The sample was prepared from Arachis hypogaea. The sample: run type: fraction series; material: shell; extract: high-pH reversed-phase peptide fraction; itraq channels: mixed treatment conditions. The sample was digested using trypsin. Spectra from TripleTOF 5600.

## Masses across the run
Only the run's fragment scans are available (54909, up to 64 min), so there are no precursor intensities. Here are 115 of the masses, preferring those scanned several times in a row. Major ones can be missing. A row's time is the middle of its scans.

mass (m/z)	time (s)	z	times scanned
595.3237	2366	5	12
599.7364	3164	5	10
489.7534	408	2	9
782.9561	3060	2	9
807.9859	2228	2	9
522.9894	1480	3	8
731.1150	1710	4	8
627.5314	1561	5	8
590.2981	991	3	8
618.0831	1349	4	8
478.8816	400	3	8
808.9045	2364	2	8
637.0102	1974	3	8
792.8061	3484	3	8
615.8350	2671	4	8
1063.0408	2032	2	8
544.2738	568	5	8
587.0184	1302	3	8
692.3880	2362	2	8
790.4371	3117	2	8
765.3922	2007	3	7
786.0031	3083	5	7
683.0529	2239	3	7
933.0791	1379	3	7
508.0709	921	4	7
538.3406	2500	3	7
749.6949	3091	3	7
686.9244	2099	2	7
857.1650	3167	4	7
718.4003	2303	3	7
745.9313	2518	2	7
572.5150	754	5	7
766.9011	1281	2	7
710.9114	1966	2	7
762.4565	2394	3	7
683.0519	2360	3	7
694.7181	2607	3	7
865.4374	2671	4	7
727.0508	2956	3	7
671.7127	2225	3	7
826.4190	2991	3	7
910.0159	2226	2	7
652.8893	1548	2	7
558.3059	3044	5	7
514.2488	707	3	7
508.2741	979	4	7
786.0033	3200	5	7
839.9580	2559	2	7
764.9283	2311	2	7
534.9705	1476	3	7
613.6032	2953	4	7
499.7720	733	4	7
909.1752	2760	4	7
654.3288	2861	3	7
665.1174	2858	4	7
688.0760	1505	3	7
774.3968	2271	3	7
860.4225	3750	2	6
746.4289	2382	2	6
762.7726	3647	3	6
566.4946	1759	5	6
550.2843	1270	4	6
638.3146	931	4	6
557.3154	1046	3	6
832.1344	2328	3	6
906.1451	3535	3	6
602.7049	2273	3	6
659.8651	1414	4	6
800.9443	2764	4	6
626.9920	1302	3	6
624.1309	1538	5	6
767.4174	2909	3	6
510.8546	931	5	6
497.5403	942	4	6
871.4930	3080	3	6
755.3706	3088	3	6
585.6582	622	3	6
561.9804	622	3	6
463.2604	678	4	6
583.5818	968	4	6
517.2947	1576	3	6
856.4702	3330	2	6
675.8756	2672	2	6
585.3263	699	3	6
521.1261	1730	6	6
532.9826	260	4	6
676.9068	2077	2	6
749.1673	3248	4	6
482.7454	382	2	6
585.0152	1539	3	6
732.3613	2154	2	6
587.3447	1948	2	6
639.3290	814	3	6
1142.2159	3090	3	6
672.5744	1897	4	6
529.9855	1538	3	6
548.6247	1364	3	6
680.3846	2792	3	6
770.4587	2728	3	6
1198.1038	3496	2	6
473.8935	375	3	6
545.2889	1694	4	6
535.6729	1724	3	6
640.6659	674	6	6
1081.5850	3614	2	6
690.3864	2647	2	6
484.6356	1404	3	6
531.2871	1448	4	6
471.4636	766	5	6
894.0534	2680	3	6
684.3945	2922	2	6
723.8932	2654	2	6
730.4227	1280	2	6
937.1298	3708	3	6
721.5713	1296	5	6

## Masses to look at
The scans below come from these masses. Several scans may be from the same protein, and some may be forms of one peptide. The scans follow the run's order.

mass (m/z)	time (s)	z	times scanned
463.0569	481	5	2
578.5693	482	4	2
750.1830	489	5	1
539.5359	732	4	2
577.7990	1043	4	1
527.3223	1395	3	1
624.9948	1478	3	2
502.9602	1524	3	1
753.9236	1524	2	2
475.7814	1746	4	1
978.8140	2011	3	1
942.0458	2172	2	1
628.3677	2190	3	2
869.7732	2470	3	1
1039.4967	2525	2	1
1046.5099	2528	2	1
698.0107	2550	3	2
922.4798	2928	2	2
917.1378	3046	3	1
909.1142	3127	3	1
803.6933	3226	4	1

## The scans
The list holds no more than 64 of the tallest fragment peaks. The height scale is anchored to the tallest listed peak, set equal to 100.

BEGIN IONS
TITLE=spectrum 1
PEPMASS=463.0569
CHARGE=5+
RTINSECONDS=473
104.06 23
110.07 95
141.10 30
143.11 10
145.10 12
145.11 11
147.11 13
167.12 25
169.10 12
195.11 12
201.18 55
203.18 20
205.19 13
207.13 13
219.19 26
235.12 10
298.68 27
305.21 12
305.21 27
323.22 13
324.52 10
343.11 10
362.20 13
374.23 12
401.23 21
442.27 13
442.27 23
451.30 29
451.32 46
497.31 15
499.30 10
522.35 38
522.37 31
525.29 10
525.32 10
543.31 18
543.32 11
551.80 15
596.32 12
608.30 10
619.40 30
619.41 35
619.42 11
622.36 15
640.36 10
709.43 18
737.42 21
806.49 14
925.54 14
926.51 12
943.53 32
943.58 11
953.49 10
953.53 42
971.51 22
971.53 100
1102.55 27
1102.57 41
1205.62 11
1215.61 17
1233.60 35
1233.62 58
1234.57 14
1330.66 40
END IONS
Peak labels: Imm-M 104.06, Imm-H 110.07, int(PA) 169.10, int(PP) 195.11, int(PH) 235.12, whole tag 305.21, b_1 442.27, y_1 451.32, y_2 522.35, b_2 543.32, b_8-18^2 608.30, y_3 619.41, b_3-18 622.36, b_3 640.36, a_4 709.43, b_4 737.42, y_15-18^2 926.51, b_6-18 953.53, b_6 971.53, b_7 1102.57, a_8 1205.62, b_8-18 1215.61, b_8 1233.62, b_9 1330.66
Suggested sequence: [+304.2054]-HTPPPHMMPPPPAPAK[+304.2054]
Probability correct: 0.99
Source protein: Clathrin light chain (Ahy_A03g011609, A0A445DRC4)

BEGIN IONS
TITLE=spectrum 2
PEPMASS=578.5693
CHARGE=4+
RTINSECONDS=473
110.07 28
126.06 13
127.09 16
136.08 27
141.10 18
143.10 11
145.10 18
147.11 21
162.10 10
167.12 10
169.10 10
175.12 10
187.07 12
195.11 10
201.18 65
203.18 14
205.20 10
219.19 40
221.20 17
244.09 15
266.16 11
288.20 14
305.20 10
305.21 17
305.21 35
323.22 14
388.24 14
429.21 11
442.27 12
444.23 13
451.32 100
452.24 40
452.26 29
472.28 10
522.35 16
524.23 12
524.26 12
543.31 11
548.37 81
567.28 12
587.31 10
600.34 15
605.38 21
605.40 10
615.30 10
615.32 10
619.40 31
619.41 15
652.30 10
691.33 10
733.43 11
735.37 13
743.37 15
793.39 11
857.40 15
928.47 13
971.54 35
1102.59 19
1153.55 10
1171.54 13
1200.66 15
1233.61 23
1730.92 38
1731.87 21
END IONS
Same neutral mass as scan 1, at another charge and at about the same time. The peaks in common include that scan's b_1, b_6, b_7, b_8, y_1, y_2 and y_3.
Peak labels: Imm-H 110.07, whole tag 305.21, b_1 442.27, b_9^3 444.23, y_1 451.32, y_2 522.35, y_3 619.41, b_6 971.54, b_7 1102.59, b_8 1233.61
Suggested sequence: [+304.2054]-HTPPPHMMPPPPAPAK[+304.2054]
Probability correct: 0.99
Source protein: Clathrin light chain (Ahy_A03g011609, A0A445DRC4)

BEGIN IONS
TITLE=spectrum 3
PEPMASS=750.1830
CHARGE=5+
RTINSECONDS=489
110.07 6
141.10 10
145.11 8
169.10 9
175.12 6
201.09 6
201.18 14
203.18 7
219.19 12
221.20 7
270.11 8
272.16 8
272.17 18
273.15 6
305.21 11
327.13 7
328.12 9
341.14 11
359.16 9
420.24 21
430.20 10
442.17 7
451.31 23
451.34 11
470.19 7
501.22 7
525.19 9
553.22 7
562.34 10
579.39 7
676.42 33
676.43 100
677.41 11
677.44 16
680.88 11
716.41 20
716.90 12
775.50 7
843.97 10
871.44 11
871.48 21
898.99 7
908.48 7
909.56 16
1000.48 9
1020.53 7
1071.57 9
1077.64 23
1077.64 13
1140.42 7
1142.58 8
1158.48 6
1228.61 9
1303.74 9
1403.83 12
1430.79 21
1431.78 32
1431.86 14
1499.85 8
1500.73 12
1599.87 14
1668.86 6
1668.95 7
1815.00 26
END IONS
Peak labels: int(AE) 201.09, whole tag 305.21, b_1 420.24, y_1 451.31, int(PN[+0.9840]DAA) 470.19, y_2-17 562.34, y_2 579.39, y_3 676.43, b_8^2 680.88, b_9^2 716.41, y_4 775.50, b_12^2 843.97, b_13-18^2 898.99, b_3 909.56, b_16^2 1071.57, b_5 1077.64, b_18^2 1142.58, b_7 1303.74, b_9 1431.78, b_11 1599.87, b_13 1815.00
Suggested sequence: [+304.2054]-DGK[+304.2054]PAPEGAPASQPN[+0.9840]DAATNN[+0.9840]GTAEVPQK[+304.2054]
Probability correct: 0.40
Also possible: [+304.2054]-DGK[+304.2054]PAPEGAPASQ[+0.9840]PNDAATNN[+0.9840]GTAEVPQK[+304.2054] (0.25); [+304.2054]-DGK[+304.2054]PAPEGAPASQPNDAATN[+0.9840]N[+0.9840]GTAEVPQK[+304.2054] (0.10); [+304.2054]-DGK[+304.2054]PAPEGAPASQ[+0.9840]PNDAATNNGTAEVPQK[+304.2054] isolated at M+1 (0.05)
Source protein: Clathrin light chain (Ahy_A03g011609, A0A445DRC4), if the peptide is right

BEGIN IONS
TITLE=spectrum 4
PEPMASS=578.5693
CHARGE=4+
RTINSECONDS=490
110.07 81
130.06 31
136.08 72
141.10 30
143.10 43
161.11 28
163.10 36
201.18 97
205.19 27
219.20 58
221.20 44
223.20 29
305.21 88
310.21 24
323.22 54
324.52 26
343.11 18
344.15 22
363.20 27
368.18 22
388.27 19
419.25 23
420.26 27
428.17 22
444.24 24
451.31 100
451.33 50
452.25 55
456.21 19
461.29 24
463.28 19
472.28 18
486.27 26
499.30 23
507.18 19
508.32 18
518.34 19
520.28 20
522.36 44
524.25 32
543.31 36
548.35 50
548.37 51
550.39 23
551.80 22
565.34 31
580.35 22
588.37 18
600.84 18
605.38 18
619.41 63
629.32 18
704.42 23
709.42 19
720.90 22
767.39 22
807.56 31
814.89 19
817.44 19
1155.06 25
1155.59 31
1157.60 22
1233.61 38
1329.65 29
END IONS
Same precursor as scan 2 and at about the same time. Shared peaks include scan 2's b_8, y_2 and y_3.
Peak labels: y_3^2 310.21, b_6^3 324.52, b_6^2 486.27, y_2 522.36, b_7^2 551.80, y_3 619.41, b_8 1233.61
Suggested sequence: [+304.2054]-HTPPPHMMPPPPAPAK[+304.2054]
Probability correct: 0.90
Source protein: Clathrin light chain (Ahy_A03g011609, A0A445DRC4)

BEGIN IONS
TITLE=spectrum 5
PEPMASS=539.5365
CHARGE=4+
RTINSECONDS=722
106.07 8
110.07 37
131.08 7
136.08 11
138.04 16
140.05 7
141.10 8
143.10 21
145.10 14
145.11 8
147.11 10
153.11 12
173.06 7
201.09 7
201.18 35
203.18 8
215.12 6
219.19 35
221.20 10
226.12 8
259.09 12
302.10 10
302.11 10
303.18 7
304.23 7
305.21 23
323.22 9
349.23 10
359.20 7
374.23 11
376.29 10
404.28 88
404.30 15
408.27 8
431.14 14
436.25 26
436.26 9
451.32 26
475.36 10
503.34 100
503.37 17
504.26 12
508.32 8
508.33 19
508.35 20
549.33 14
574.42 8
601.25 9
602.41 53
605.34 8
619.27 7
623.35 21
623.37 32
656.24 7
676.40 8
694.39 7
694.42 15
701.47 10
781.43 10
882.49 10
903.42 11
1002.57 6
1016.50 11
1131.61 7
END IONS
Peak labels: int(EA) 201.09, int(N[+0.9840]GE) 302.10, whole tag 305.21, a_1 376.29, b_1 404.28, int(N[+0.9840]GEE) 431.14, y_1 451.32, a_2 475.36, b_2 503.34, y_8-17^2 504.26, y_2 508.33, a_3 574.42, b_3 602.41, y_3 623.37, y_4 694.42, b_4 701.47, y_5 781.43, y_6 882.49, b_7 1002.57, b_8 1131.61
Suggested sequence: [+304.2054]-VVVVN[+0.9840]GEEAATSAN[+0.9840]GK[+304.2054]
Probability correct: 0.85
Source protein: Glutamate decarboxylase (Ahy_A03g011260, A0A445DQ85)

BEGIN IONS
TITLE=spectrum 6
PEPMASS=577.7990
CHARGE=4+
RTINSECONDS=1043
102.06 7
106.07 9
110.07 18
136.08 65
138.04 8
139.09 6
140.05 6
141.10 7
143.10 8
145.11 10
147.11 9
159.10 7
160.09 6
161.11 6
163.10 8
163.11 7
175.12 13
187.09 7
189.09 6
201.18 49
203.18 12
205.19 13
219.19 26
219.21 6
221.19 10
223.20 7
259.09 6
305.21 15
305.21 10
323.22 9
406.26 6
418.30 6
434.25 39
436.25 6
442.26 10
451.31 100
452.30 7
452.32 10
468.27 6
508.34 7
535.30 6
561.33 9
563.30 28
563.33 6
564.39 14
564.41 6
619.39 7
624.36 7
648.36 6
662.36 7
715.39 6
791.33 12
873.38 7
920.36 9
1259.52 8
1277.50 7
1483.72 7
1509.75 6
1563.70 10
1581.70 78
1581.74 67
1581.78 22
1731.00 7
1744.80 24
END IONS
Peak labels: nothing assigned
Suggested sequence: no confident match

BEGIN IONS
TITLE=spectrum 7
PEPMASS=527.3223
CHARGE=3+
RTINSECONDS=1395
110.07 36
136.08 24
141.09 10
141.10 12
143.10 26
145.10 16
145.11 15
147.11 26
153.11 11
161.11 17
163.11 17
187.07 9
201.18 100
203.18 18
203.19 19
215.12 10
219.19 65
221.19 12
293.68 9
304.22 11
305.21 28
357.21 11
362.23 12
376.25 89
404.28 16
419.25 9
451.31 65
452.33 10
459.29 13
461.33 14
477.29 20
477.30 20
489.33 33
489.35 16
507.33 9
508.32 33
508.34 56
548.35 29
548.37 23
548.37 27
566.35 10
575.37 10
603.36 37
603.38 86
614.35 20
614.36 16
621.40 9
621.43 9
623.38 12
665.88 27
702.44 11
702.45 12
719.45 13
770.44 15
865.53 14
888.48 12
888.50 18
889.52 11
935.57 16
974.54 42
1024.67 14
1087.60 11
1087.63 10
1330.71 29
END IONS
Peak labels: whole tag 305.21, b_1 376.25, y_1 451.31, a_2 461.33, b_2 489.33, y_2 508.34, b_3 603.38, y_3 621.43, b_4 702.44, b_6 888.50
Suggested sequence: [+304.2054]-ALNVADALGK[+304.2054]
Probability correct: 0.99
Source protein: PB1-like domain-containing protein (Ahy_A03g012087, A0A445DSH7)

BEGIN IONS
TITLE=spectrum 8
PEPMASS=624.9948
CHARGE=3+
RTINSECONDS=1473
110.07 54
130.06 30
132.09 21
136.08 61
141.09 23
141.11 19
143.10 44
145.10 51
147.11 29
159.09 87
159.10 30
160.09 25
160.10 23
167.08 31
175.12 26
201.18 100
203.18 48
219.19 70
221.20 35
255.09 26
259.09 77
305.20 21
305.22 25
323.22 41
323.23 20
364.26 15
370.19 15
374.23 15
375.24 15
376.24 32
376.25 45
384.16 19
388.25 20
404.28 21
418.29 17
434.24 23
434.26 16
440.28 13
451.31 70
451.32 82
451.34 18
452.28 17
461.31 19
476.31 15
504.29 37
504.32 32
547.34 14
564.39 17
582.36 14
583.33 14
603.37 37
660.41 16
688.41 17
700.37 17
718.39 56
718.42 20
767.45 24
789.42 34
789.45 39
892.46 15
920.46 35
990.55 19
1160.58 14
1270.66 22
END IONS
Peak labels: Imm-W 159.09, whole tag 305.22, b_1 376.25, y_1 451.32, a_2 476.31, b_2 504.32, y_2 582.36, b_3 603.37, b_4 718.39, y_4 767.45, b_5 789.45, b_6 920.46
Suggested sequence: [+304.2054]-AQVDAMWGQMK[+304.2054]
Probability correct: 0.99
Source protein: BCNT-C domain-containing protein (Ahy_A01g001137, A0A445EMK3)

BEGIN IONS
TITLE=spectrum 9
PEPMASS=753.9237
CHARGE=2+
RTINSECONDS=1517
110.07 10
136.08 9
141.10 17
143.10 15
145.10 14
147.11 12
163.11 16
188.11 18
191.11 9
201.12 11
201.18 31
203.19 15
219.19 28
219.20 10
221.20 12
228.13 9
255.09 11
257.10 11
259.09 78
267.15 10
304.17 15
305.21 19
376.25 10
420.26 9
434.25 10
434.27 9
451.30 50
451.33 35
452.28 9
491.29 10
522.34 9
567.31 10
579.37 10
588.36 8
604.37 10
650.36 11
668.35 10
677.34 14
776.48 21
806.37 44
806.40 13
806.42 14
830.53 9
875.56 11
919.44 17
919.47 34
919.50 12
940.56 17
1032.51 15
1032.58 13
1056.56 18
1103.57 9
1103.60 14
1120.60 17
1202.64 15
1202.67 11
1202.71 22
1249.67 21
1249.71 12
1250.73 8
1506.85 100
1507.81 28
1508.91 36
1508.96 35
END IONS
Peak labels: whole tag 305.21, y_1 451.33, b_1 452.28, b_2 567.31, y_2 579.37, b_3-18 650.36, b_3 668.35, y_5 940.56, b_6 1056.56
Suggested sequence: [+304.2054]-FDTFIQK[+304.2054]
Probability correct: 0.90
Source protein: 25.3 kDa vesicle transport protein (Ahy_B10g105193, A0A444X7K5)

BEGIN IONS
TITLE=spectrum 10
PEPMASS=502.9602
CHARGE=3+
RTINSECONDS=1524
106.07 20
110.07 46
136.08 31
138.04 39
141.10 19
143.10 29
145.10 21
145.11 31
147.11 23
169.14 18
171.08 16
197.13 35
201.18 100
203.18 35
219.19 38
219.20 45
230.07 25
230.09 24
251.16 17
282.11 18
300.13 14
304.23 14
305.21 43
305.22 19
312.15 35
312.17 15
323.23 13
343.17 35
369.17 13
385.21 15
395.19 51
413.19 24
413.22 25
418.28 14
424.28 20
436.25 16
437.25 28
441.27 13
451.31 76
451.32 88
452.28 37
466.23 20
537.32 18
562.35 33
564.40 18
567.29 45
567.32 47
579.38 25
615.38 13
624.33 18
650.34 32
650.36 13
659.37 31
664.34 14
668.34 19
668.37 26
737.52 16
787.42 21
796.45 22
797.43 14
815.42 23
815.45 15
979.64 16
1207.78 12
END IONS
The same neutral mass as scan 9, at another charge and at about the same time. Shared peaks include that scan's b_1, b_2, b_3, y_1 and y_2.
Peak labels: whole tag 305.22, a_1 424.28, y_1 451.32, b_1 452.28, y_2-17 562.35, b_2 567.32, y_2 579.38, b_3-18 650.34, b_3 668.37, b_4-18 797.43, b_4 815.42
Suggested sequence: [+304.2054]-FDTFIQK[+304.2054]
Probability correct: 0.99
Source protein: 25.3 kDa vesicle transport protein (Ahy_B10g105193, A0A444X7K5)

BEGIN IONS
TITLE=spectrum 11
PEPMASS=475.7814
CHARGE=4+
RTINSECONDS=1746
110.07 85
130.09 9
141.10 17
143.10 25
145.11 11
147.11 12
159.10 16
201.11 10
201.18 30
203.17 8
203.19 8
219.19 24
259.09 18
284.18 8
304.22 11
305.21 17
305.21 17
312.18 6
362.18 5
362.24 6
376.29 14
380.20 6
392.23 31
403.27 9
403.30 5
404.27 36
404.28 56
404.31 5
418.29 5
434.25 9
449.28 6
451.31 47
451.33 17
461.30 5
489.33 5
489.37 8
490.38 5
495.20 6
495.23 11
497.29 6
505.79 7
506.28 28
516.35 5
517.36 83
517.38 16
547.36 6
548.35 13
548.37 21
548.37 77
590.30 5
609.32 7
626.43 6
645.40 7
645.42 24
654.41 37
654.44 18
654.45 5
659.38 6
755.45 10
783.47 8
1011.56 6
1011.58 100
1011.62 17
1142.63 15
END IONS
Peak labels: Imm-H 110.07, whole tag 305.21, a_1 376.29, int(LHE) 380.20, b_4^2 392.23, b_1 404.28, y_1 451.31, a_2 489.37, b_6-18^2 497.29, b_2 517.36, y_2 548.37, a_3 626.43, y_3 645.42, b_4 783.47, b_6 1011.58, b_7 1142.63
Suggested sequence: [+304.2054]-VLHELDMLPPK[+304.2054]
Probability correct: 0.99
Source protein: Glutamate decarboxylase (Ahy_A03g011260, A0A445DQ85)

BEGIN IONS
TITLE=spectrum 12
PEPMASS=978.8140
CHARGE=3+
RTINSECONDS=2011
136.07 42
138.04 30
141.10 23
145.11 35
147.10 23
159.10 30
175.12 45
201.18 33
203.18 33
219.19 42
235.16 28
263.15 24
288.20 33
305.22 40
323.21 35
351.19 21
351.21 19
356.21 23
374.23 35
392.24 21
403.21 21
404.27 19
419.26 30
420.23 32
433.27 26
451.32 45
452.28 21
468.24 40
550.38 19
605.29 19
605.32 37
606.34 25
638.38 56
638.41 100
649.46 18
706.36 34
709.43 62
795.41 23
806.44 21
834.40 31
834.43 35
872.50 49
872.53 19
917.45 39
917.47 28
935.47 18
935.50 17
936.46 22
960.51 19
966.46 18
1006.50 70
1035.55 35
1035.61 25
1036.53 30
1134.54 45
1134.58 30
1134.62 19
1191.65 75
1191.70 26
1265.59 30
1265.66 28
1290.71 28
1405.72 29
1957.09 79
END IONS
Peak labels: Imm-Y 136.07, y_1 175.12, y_2 288.20, b_1 433.27, b_3 605.32, y_6 638.41, b_4 706.36, y_7 709.43, b_5 834.43, y_8 872.50, b_6-18 917.47, b_6 935.47, b_7 1006.50, y_9 1035.55, b_8 1134.58, y_10 1134.62, y_11 1191.65, b_9 1265.59, y_12 1290.71
Suggested sequence: [+304.2054]-QGDTQTAQMYTDVGVYYAPGPVLR
Probability correct: 0.99
Source protein: Delta(24)-sterol reductase (Ahy_B03g067855, A0A445A7Z2)

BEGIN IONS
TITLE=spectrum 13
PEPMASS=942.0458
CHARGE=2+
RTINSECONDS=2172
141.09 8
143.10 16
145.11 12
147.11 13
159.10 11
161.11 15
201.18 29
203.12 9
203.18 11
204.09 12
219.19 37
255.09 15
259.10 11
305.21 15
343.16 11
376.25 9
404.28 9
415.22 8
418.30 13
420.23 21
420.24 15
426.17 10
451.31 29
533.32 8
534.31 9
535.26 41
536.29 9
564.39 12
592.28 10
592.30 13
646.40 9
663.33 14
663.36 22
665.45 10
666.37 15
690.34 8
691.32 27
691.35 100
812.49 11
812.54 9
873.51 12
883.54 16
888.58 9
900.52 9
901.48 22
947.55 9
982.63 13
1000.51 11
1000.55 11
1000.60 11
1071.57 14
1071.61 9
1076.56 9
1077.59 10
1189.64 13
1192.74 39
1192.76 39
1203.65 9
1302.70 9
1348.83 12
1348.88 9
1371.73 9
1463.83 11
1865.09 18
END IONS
Peak labels: whole tag 305.21, b_1 420.24, y_1 451.31, b_2 535.26, y_2 564.39, b_3 592.28, y_9^2 646.40, y_3 665.45, b_4 691.35, y_5 883.54, b_6 901.48, y_6 982.63, b_7 1000.55, b_8 1071.61, y_8 1192.76, y_10 1348.83
Suggested sequence: [+304.2054]-DDGVPLVAFTLK[+304.2054]
Probability correct: 0.99
Source protein: Glutamate decarboxylase (Ahy_A03g011260, A0A445DQ85)

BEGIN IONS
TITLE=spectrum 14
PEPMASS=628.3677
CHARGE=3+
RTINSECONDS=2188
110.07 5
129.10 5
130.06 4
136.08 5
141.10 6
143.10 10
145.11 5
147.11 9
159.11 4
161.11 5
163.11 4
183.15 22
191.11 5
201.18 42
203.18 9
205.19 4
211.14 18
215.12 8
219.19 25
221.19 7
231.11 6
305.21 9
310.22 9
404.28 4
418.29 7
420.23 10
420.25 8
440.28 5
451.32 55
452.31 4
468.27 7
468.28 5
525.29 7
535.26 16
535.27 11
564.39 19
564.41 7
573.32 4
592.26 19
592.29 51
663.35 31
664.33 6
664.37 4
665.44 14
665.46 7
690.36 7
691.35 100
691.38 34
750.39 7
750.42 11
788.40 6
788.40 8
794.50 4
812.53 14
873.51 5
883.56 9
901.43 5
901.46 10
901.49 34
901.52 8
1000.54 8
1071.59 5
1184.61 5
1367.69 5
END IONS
The same neutral mass as scan 13, at another charge and at about the same time. Recurring here: that scan's b_1, b_3, b_4, b_6, b_8, y_1, y_3 and y_5.
Peak labels: int(VPL) 310.22, b_1 420.25, y_1 451.32, b_2 535.27, y_2 564.41, b_3 592.29, y_3 665.46, b_4 691.35, b_5 788.40, y_4-18 794.50, y_4 812.53, y_5 883.56, b_6 901.49, b_8 1071.59
Suggested sequence: [+304.2054]-DDGVPLVAFTLK[+304.2054]
Probability correct: 0.99
Source protein: Glutamate decarboxylase (Ahy_A03g011260, A0A445DQ85)

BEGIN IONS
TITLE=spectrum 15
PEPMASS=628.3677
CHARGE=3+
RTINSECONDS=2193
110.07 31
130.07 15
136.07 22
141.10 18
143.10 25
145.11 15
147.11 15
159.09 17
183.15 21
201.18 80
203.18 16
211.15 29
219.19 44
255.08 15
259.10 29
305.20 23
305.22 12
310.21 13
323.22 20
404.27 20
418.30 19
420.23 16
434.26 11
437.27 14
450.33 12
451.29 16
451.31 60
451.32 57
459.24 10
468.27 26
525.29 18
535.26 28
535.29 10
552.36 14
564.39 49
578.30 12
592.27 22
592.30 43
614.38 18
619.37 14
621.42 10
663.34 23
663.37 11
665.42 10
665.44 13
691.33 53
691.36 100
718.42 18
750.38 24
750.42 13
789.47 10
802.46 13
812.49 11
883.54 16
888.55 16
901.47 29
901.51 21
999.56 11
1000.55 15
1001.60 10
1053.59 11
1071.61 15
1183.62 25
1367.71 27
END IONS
The same precursor as scan 14 and at about the same time. Shared peaks include that scan's b_3, b_4, b_6, b_8, y_1 and y_3.
Peak labels: int(VPL) 310.21, b_1 420.23, y_1 451.32, b_2 535.26, b_3 592.30, y_3 665.44, b_4 691.36, y_5 883.54, b_6 901.51, b_7 1000.55, b_8-18 1053.59, b_8 1071.61
Suggested sequence: [+304.2054]-DDGVPLVAFTLK[+304.2054]
Probability correct: 0.99
Source protein: Glutamate decarboxylase (Ahy_A03g011260, A0A445DQ85)

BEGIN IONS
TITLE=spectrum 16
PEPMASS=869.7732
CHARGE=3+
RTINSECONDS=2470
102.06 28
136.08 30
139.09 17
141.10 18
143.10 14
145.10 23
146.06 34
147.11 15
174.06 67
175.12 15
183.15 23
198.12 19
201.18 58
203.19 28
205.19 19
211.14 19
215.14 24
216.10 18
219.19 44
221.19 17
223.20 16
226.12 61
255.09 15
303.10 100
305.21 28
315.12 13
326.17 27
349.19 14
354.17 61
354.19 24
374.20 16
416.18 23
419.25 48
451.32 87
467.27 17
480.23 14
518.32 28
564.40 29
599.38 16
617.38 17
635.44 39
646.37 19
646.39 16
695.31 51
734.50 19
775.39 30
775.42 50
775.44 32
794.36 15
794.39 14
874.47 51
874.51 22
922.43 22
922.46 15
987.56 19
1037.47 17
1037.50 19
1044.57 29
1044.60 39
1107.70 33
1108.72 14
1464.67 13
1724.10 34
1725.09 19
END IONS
Peak labels: Imm-E 102.06, y_1 175.12, whole tag 305.21, y_3 349.19, b_1 419.25, y_4 480.23, b_2 518.32, b_3 646.37, y_6 695.31, b_4 775.42, y_7 794.39, b_5 874.51, y_8 922.43, b_6 987.56, y_9 1037.47, b_7 1044.60, y_13 1464.67
Suggested sequence: [+304.2054]-NVQEVLGVGEQLDQVSQMSSR
Probability correct: 0.99
Source protein: 25.3 kDa vesicle transport protein (Ahy_B10g105193, A0A444X7K5)

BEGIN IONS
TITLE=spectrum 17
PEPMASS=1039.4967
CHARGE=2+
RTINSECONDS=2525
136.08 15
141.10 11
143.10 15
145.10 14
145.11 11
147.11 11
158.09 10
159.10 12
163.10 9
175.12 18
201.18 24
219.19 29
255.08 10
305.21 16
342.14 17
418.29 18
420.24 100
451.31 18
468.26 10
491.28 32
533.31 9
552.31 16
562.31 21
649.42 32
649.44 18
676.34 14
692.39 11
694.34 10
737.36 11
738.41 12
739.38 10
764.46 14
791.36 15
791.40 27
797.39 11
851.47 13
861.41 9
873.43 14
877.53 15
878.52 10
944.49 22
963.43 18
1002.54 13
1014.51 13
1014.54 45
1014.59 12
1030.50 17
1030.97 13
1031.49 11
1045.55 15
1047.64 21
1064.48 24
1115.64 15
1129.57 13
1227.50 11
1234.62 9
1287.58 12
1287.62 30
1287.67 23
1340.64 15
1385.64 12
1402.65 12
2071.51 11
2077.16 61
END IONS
Peak labels: y_1-17 158.09, y_1 175.12, whole tag 305.21, b_1 420.24, b_2 491.28, y_4 552.31, b_3 562.31, b_4 676.34, y_5 738.41, b_5 791.40, y_6 851.47, y_7 1014.54, parent-18^2 1030.50, b_8 1064.48, y_8 1129.57, y_10 1287.62, b_10 1340.64, y_11-17 1385.64, y_11 1402.65
Suggested sequence: [+304.2054]-DAANDASDYLWYITR
Probability correct: 0.99
Source protein: Beta-galactosidase (Ahy_A09g041488, A0A445BCW3)

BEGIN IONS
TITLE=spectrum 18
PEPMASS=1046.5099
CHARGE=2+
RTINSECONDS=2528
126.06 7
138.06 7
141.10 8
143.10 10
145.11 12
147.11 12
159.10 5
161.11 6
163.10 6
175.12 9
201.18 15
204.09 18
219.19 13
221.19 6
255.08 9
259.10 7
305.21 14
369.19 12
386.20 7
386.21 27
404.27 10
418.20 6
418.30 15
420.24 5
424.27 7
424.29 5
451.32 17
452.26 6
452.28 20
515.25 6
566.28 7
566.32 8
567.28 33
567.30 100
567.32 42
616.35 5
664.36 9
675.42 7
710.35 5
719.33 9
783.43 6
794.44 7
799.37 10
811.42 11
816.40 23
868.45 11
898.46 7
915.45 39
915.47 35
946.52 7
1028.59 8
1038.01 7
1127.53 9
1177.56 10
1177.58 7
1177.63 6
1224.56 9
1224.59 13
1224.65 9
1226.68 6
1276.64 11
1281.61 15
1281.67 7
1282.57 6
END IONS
Peak labels: whole tag 305.21, y_3-17 369.19, y_3 386.21, a_1 424.29, b_1 452.28, y_4 515.25, b_2 567.30, b_3 664.36, y_6 719.33, a_4 783.43, y_7-17 799.37, b_4 811.42, y_7 816.40, b_5 868.45, y_8-17 898.46, y_8 915.47, parent-17^2 1038.01, y_10 1127.53, b_8 1177.58, y_11 1224.59, b_9 1276.64, y_12 1281.61
Suggested sequence: [+304.2054]-FDPFGPPDVPGFEPNR
Probability correct: 0.99
Source protein: PI31 proteasome regulator N-terminal domain-containing protein (Ahy_B02g060867, A0A445AJK6)

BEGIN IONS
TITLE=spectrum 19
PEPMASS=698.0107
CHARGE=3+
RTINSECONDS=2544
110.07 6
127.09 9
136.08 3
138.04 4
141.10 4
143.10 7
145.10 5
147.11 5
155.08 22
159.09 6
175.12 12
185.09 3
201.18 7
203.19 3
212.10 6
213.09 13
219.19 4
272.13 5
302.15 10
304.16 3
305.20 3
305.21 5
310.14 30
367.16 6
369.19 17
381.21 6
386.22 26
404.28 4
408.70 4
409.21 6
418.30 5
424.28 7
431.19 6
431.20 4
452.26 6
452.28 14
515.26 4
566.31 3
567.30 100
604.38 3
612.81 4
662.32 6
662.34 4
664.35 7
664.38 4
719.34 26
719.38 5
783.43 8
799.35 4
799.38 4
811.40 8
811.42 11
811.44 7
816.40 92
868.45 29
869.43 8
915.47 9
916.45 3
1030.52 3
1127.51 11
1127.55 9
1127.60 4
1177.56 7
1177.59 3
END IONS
The same neutral mass as scan 18, at another charge and at about the same time. Recurring here: that scan's b_4, b_5, b_8, y_3, y_4, y_6, y_7 and y_8.
Peak labels: int(GP-28) 127.09, int(GP) 155.08, y_1 175.12, int(DP-28) 185.09, int(PN) 212.10, int(DP) 213.09, y_2-17 272.13, int(PFG) 302.15, whole tag 305.21, int(GPPD) 367.16, y_3-17 369.19, y_3 386.22, y_7^2 408.70, int(PPDV) 409.21, a_1 424.28, b_1 452.28, y_4 515.26, b_2 567.30, y_11^2 612.81, y_5 662.32, b_3 664.35, y_6 719.34, y_7-17 799.38, b_4 811.42, y_7 816.40, b_5 868.45, y_8 915.47, y_10 1127.55, b_8 1177.59
Suggested sequence: [+304.2054]-FDPFGPPDVPGFEPNR
Probability correct: 0.99
Source protein: PI31 proteasome regulator N-terminal domain-containing protein (Ahy_B02g060867, A0A445AJK6)

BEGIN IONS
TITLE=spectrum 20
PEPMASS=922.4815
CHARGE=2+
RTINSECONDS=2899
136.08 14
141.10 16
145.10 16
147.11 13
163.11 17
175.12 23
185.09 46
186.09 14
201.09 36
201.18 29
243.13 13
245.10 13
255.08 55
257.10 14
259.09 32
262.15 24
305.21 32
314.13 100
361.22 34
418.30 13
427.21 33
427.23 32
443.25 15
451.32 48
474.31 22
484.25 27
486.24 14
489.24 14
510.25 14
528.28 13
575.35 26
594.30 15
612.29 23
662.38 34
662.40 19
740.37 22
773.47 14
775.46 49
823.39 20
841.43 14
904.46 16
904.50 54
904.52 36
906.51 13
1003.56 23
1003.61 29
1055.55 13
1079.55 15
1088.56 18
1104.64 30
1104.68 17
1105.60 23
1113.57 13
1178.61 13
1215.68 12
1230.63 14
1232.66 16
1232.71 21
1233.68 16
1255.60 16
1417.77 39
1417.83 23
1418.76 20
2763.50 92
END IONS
Peak labels: y_1 175.12, b_2 185.09, y_2 262.15, b_3 314.13, y_3 361.22, b_4 427.21, int(LGQQ) 427.23, y_4 474.31, y_5 575.35, b_6 612.29, y_6 662.38, b_7 740.37, y_7 775.46, b_8-18 823.39, y_8 904.50, y_9 1003.56, y_10 1104.64, y_11-17 1215.68, y_11 1232.71, y_13 1417.77
Suggested sequence: [+42.0106]-AAELGQQTVELSTLVSR
Probability correct: 0.99
Source protein: Mediator of RNA polymerase II transcription subunit 14 (Ahy_A06g027526, A0A445CNY4)

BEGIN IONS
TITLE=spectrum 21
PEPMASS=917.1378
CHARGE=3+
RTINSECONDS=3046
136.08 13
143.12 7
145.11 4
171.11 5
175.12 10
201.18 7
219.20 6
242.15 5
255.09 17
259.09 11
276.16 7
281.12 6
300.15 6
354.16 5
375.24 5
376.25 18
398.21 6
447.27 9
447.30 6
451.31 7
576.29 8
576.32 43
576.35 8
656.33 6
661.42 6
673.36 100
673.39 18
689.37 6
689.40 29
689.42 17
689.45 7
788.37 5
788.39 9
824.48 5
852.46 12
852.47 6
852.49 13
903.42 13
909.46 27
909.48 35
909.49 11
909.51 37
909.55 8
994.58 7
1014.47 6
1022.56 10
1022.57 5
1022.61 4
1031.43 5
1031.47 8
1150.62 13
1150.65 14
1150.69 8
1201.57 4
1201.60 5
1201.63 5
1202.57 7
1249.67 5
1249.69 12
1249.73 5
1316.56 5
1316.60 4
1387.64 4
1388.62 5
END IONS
Peak labels: Imm-Y 136.08, int(GL-28) 143.12, int(GL) 171.11, y_1 175.12, int(LQ) 242.15, y_2 276.16, y_3 375.24, b_1 376.25, b_3 576.32, y_6-17 656.33, y_6 673.36, b_4 689.40, y_7 788.39, a_5 824.48, b_5 852.49, y_8 903.42, b_6 909.49, a_7 994.58, y_9-17 1014.47, b_7 1022.57, y_9 1031.47, b_8 1150.65, y_11 1201.57, b_9 1249.69, y_12 1316.60, y_13 1387.64
Suggested sequence: [+304.2054]-AAELYGLQVLADGIQDDPSNVTR
Probability correct: 0.99
Source protein: Arogenate dehydratase (Ahy_B08g093950, A0A444Y7L1)

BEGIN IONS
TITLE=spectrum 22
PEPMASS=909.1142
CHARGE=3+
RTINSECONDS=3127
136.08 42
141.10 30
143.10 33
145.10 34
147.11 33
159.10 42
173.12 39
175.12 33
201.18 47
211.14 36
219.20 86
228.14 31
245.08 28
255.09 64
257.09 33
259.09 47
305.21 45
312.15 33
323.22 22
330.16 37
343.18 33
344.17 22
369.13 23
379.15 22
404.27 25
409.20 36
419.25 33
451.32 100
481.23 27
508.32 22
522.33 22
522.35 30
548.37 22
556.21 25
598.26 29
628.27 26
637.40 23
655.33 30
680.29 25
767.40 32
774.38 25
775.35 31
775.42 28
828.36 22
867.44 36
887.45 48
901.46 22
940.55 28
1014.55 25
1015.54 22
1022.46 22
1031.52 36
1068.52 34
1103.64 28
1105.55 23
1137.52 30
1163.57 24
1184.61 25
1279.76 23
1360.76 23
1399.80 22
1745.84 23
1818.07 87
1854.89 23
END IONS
Peak labels: nothing assigned
Suggested sequence: unassigned

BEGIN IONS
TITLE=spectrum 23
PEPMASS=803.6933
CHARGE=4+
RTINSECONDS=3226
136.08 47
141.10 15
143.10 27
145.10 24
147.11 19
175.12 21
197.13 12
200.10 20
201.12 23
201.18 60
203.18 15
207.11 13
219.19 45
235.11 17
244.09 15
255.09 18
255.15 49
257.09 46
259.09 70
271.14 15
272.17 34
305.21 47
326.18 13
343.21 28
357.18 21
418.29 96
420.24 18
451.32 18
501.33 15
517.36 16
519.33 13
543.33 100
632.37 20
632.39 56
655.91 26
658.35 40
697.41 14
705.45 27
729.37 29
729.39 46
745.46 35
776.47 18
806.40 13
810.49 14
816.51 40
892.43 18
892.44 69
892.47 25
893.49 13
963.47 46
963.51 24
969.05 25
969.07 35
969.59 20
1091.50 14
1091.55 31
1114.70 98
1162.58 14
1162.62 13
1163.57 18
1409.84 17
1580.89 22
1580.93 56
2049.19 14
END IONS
Peak labels: Imm-Y 136.08, y_1 175.12, int(PV) 197.13, int(AQ) 200.10, int(SL) 201.12, int(AY-28) 207.11, int(AY) 235.11, int(QD) 244.09, y_2-17 255.15, int(VGN) 271.14, y_2 272.17, whole tag 305.21, y_3-17 326.18, y_3 343.21, int(LQD) 357.18, b_1 418.29, b_2-18 501.33, y_5 543.33, b_6^2 655.91, y_6 658.35, b_7^2 705.45, y_7 729.39, y_8 892.44, y_9 963.47, b_12^2 969.07, y_10 1091.55, b_4 1114.70, y_11 1162.58, b_9 1580.93
Suggested sequence: [+304.2054]-LTYK[+304.2054]PVVGNLQDIAQAYADSLAPR
Probability correct: 0.99
Source protein: Delta(24)-sterol reductase (Ahy_B03g067855, A0A445A7Z2)

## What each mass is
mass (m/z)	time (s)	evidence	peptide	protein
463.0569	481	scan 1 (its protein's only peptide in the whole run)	[+304.2054]-HTPPPHMMPPPPAPAK[+304.2054]	Clathrin light chain (A0A445DRC4) (rests on one peptide)
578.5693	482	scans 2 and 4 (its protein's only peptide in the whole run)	[+304.2054]-HTPPPHMMPPPPAPAK[+304.2054]	Clathrin light chain (A0A445DRC4) (rests on one peptide)
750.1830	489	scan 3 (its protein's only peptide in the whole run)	[+304.2054]-DGK[+304.2054]PAPEGAPASQPN[+0.9840]DAATNN[+0.9840]GTAEVPQK[+304.2054] (only a guess)	Clathrin light chain (A0A445DRC4), if the peptide is right (rests on one peptide)
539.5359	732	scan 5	[+304.2054]-VVVVN[+0.9840]GEEAATSAN[+0.9840]GK[+304.2054]	Glutamate decarboxylase (A0A445DQ85)
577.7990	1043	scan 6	unknown	-
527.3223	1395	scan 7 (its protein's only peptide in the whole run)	[+304.2054]-ALNVADALGK[+304.2054]	PB1-like domain-containing protein (A0A445DSH7) (rests on one peptide)
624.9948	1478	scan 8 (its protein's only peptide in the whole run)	[+304.2054]-AQVDAMWGQMK[+304.2054]	BCNT-C domain-containing protein (A0A445EMK3) (rests on one peptide)
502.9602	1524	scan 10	[+304.2054]-FDTFIQK[+304.2054]	25.3 kDa vesicle transport protein (A0A444X7K5)
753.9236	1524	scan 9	[+304.2054]-FDTFIQK[+304.2054]	25.3 kDa vesicle transport protein (A0A444X7K5)
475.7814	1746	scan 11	[+304.2054]-VLHELDMLPPK[+304.2054]	Glutamate decarboxylase (A0A445DQ85)
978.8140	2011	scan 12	[+304.2054]-QGDTQTAQMYTDVGVYYAPGPVLR	Delta(24)-sterol reductase (A0A445A7Z2)
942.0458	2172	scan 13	[+304.2054]-DDGVPLVAFTLK[+304.2054]	Glutamate decarboxylase (A0A445DQ85)
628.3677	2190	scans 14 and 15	[+304.2054]-DDGVPLVAFTLK[+304.2054]	Glutamate decarboxylase (A0A445DQ85)
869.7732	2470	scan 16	[+304.2054]-NVQEVLGVGEQLDQVSQMSSR	25.3 kDa vesicle transport protein (A0A444X7K5)
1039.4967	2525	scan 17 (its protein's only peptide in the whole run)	[+304.2054]-DAANDASDYLWYITR	Beta-galactosidase (A0A445BCW3) (rests on one peptide)
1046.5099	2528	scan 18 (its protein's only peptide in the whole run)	[+304.2054]-FDPFGPPDVPGFEPNR	PI31 proteasome regulator N-terminal domain-containing protein (A0A445AJK6) (rests on one peptide)
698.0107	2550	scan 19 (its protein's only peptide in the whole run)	[+304.2054]-FDPFGPPDVPGFEPNR	PI31 proteasome regulator N-terminal domain-containing protein (A0A445AJK6) (rests on one peptide)
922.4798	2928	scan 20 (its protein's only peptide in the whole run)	[+42.0106]-AAELGQQTVELSTLVSR	Mediator of RNA polymerase II transcription subunit 14 (A0A445CNY4) (rests on one peptide)
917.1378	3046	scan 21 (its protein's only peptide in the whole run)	[+304.2054]-AAELYGLQVLADGIQDDPSNVTR	Arogenate dehydratase (A0A444Y7L1) (rests on one peptide)
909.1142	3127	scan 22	unknown	-
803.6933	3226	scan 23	[+304.2054]-LTYK[+304.2054]PVVGNLQDIAQAYADSLAPR	Delta(24)-sterol reductase (A0A445A7Z2)

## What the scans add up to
- Scans 5, 11, 13, 14 and 15: 3 peptides of Glutamate decarboxylase (Ahy_A03g011260, A0A445DQ85). These scans cover residues 370-381 and 440-466 of its 500 residues.
- Scans 9, 10 and 16: 2 peptides of 25.3 kDa vesicle transport protein (Ahy_B10g105193, A0A444X7K5). These scans cover residues 141-147 and 178-198 of its 243 residues.
- Scans 12 and 23: 2 peptides of Delta(24)-sterol reductase (Ahy_B03g067855, A0A445A7Z2). These scans cover residues 237-260 and 448-471 of its 567 residues.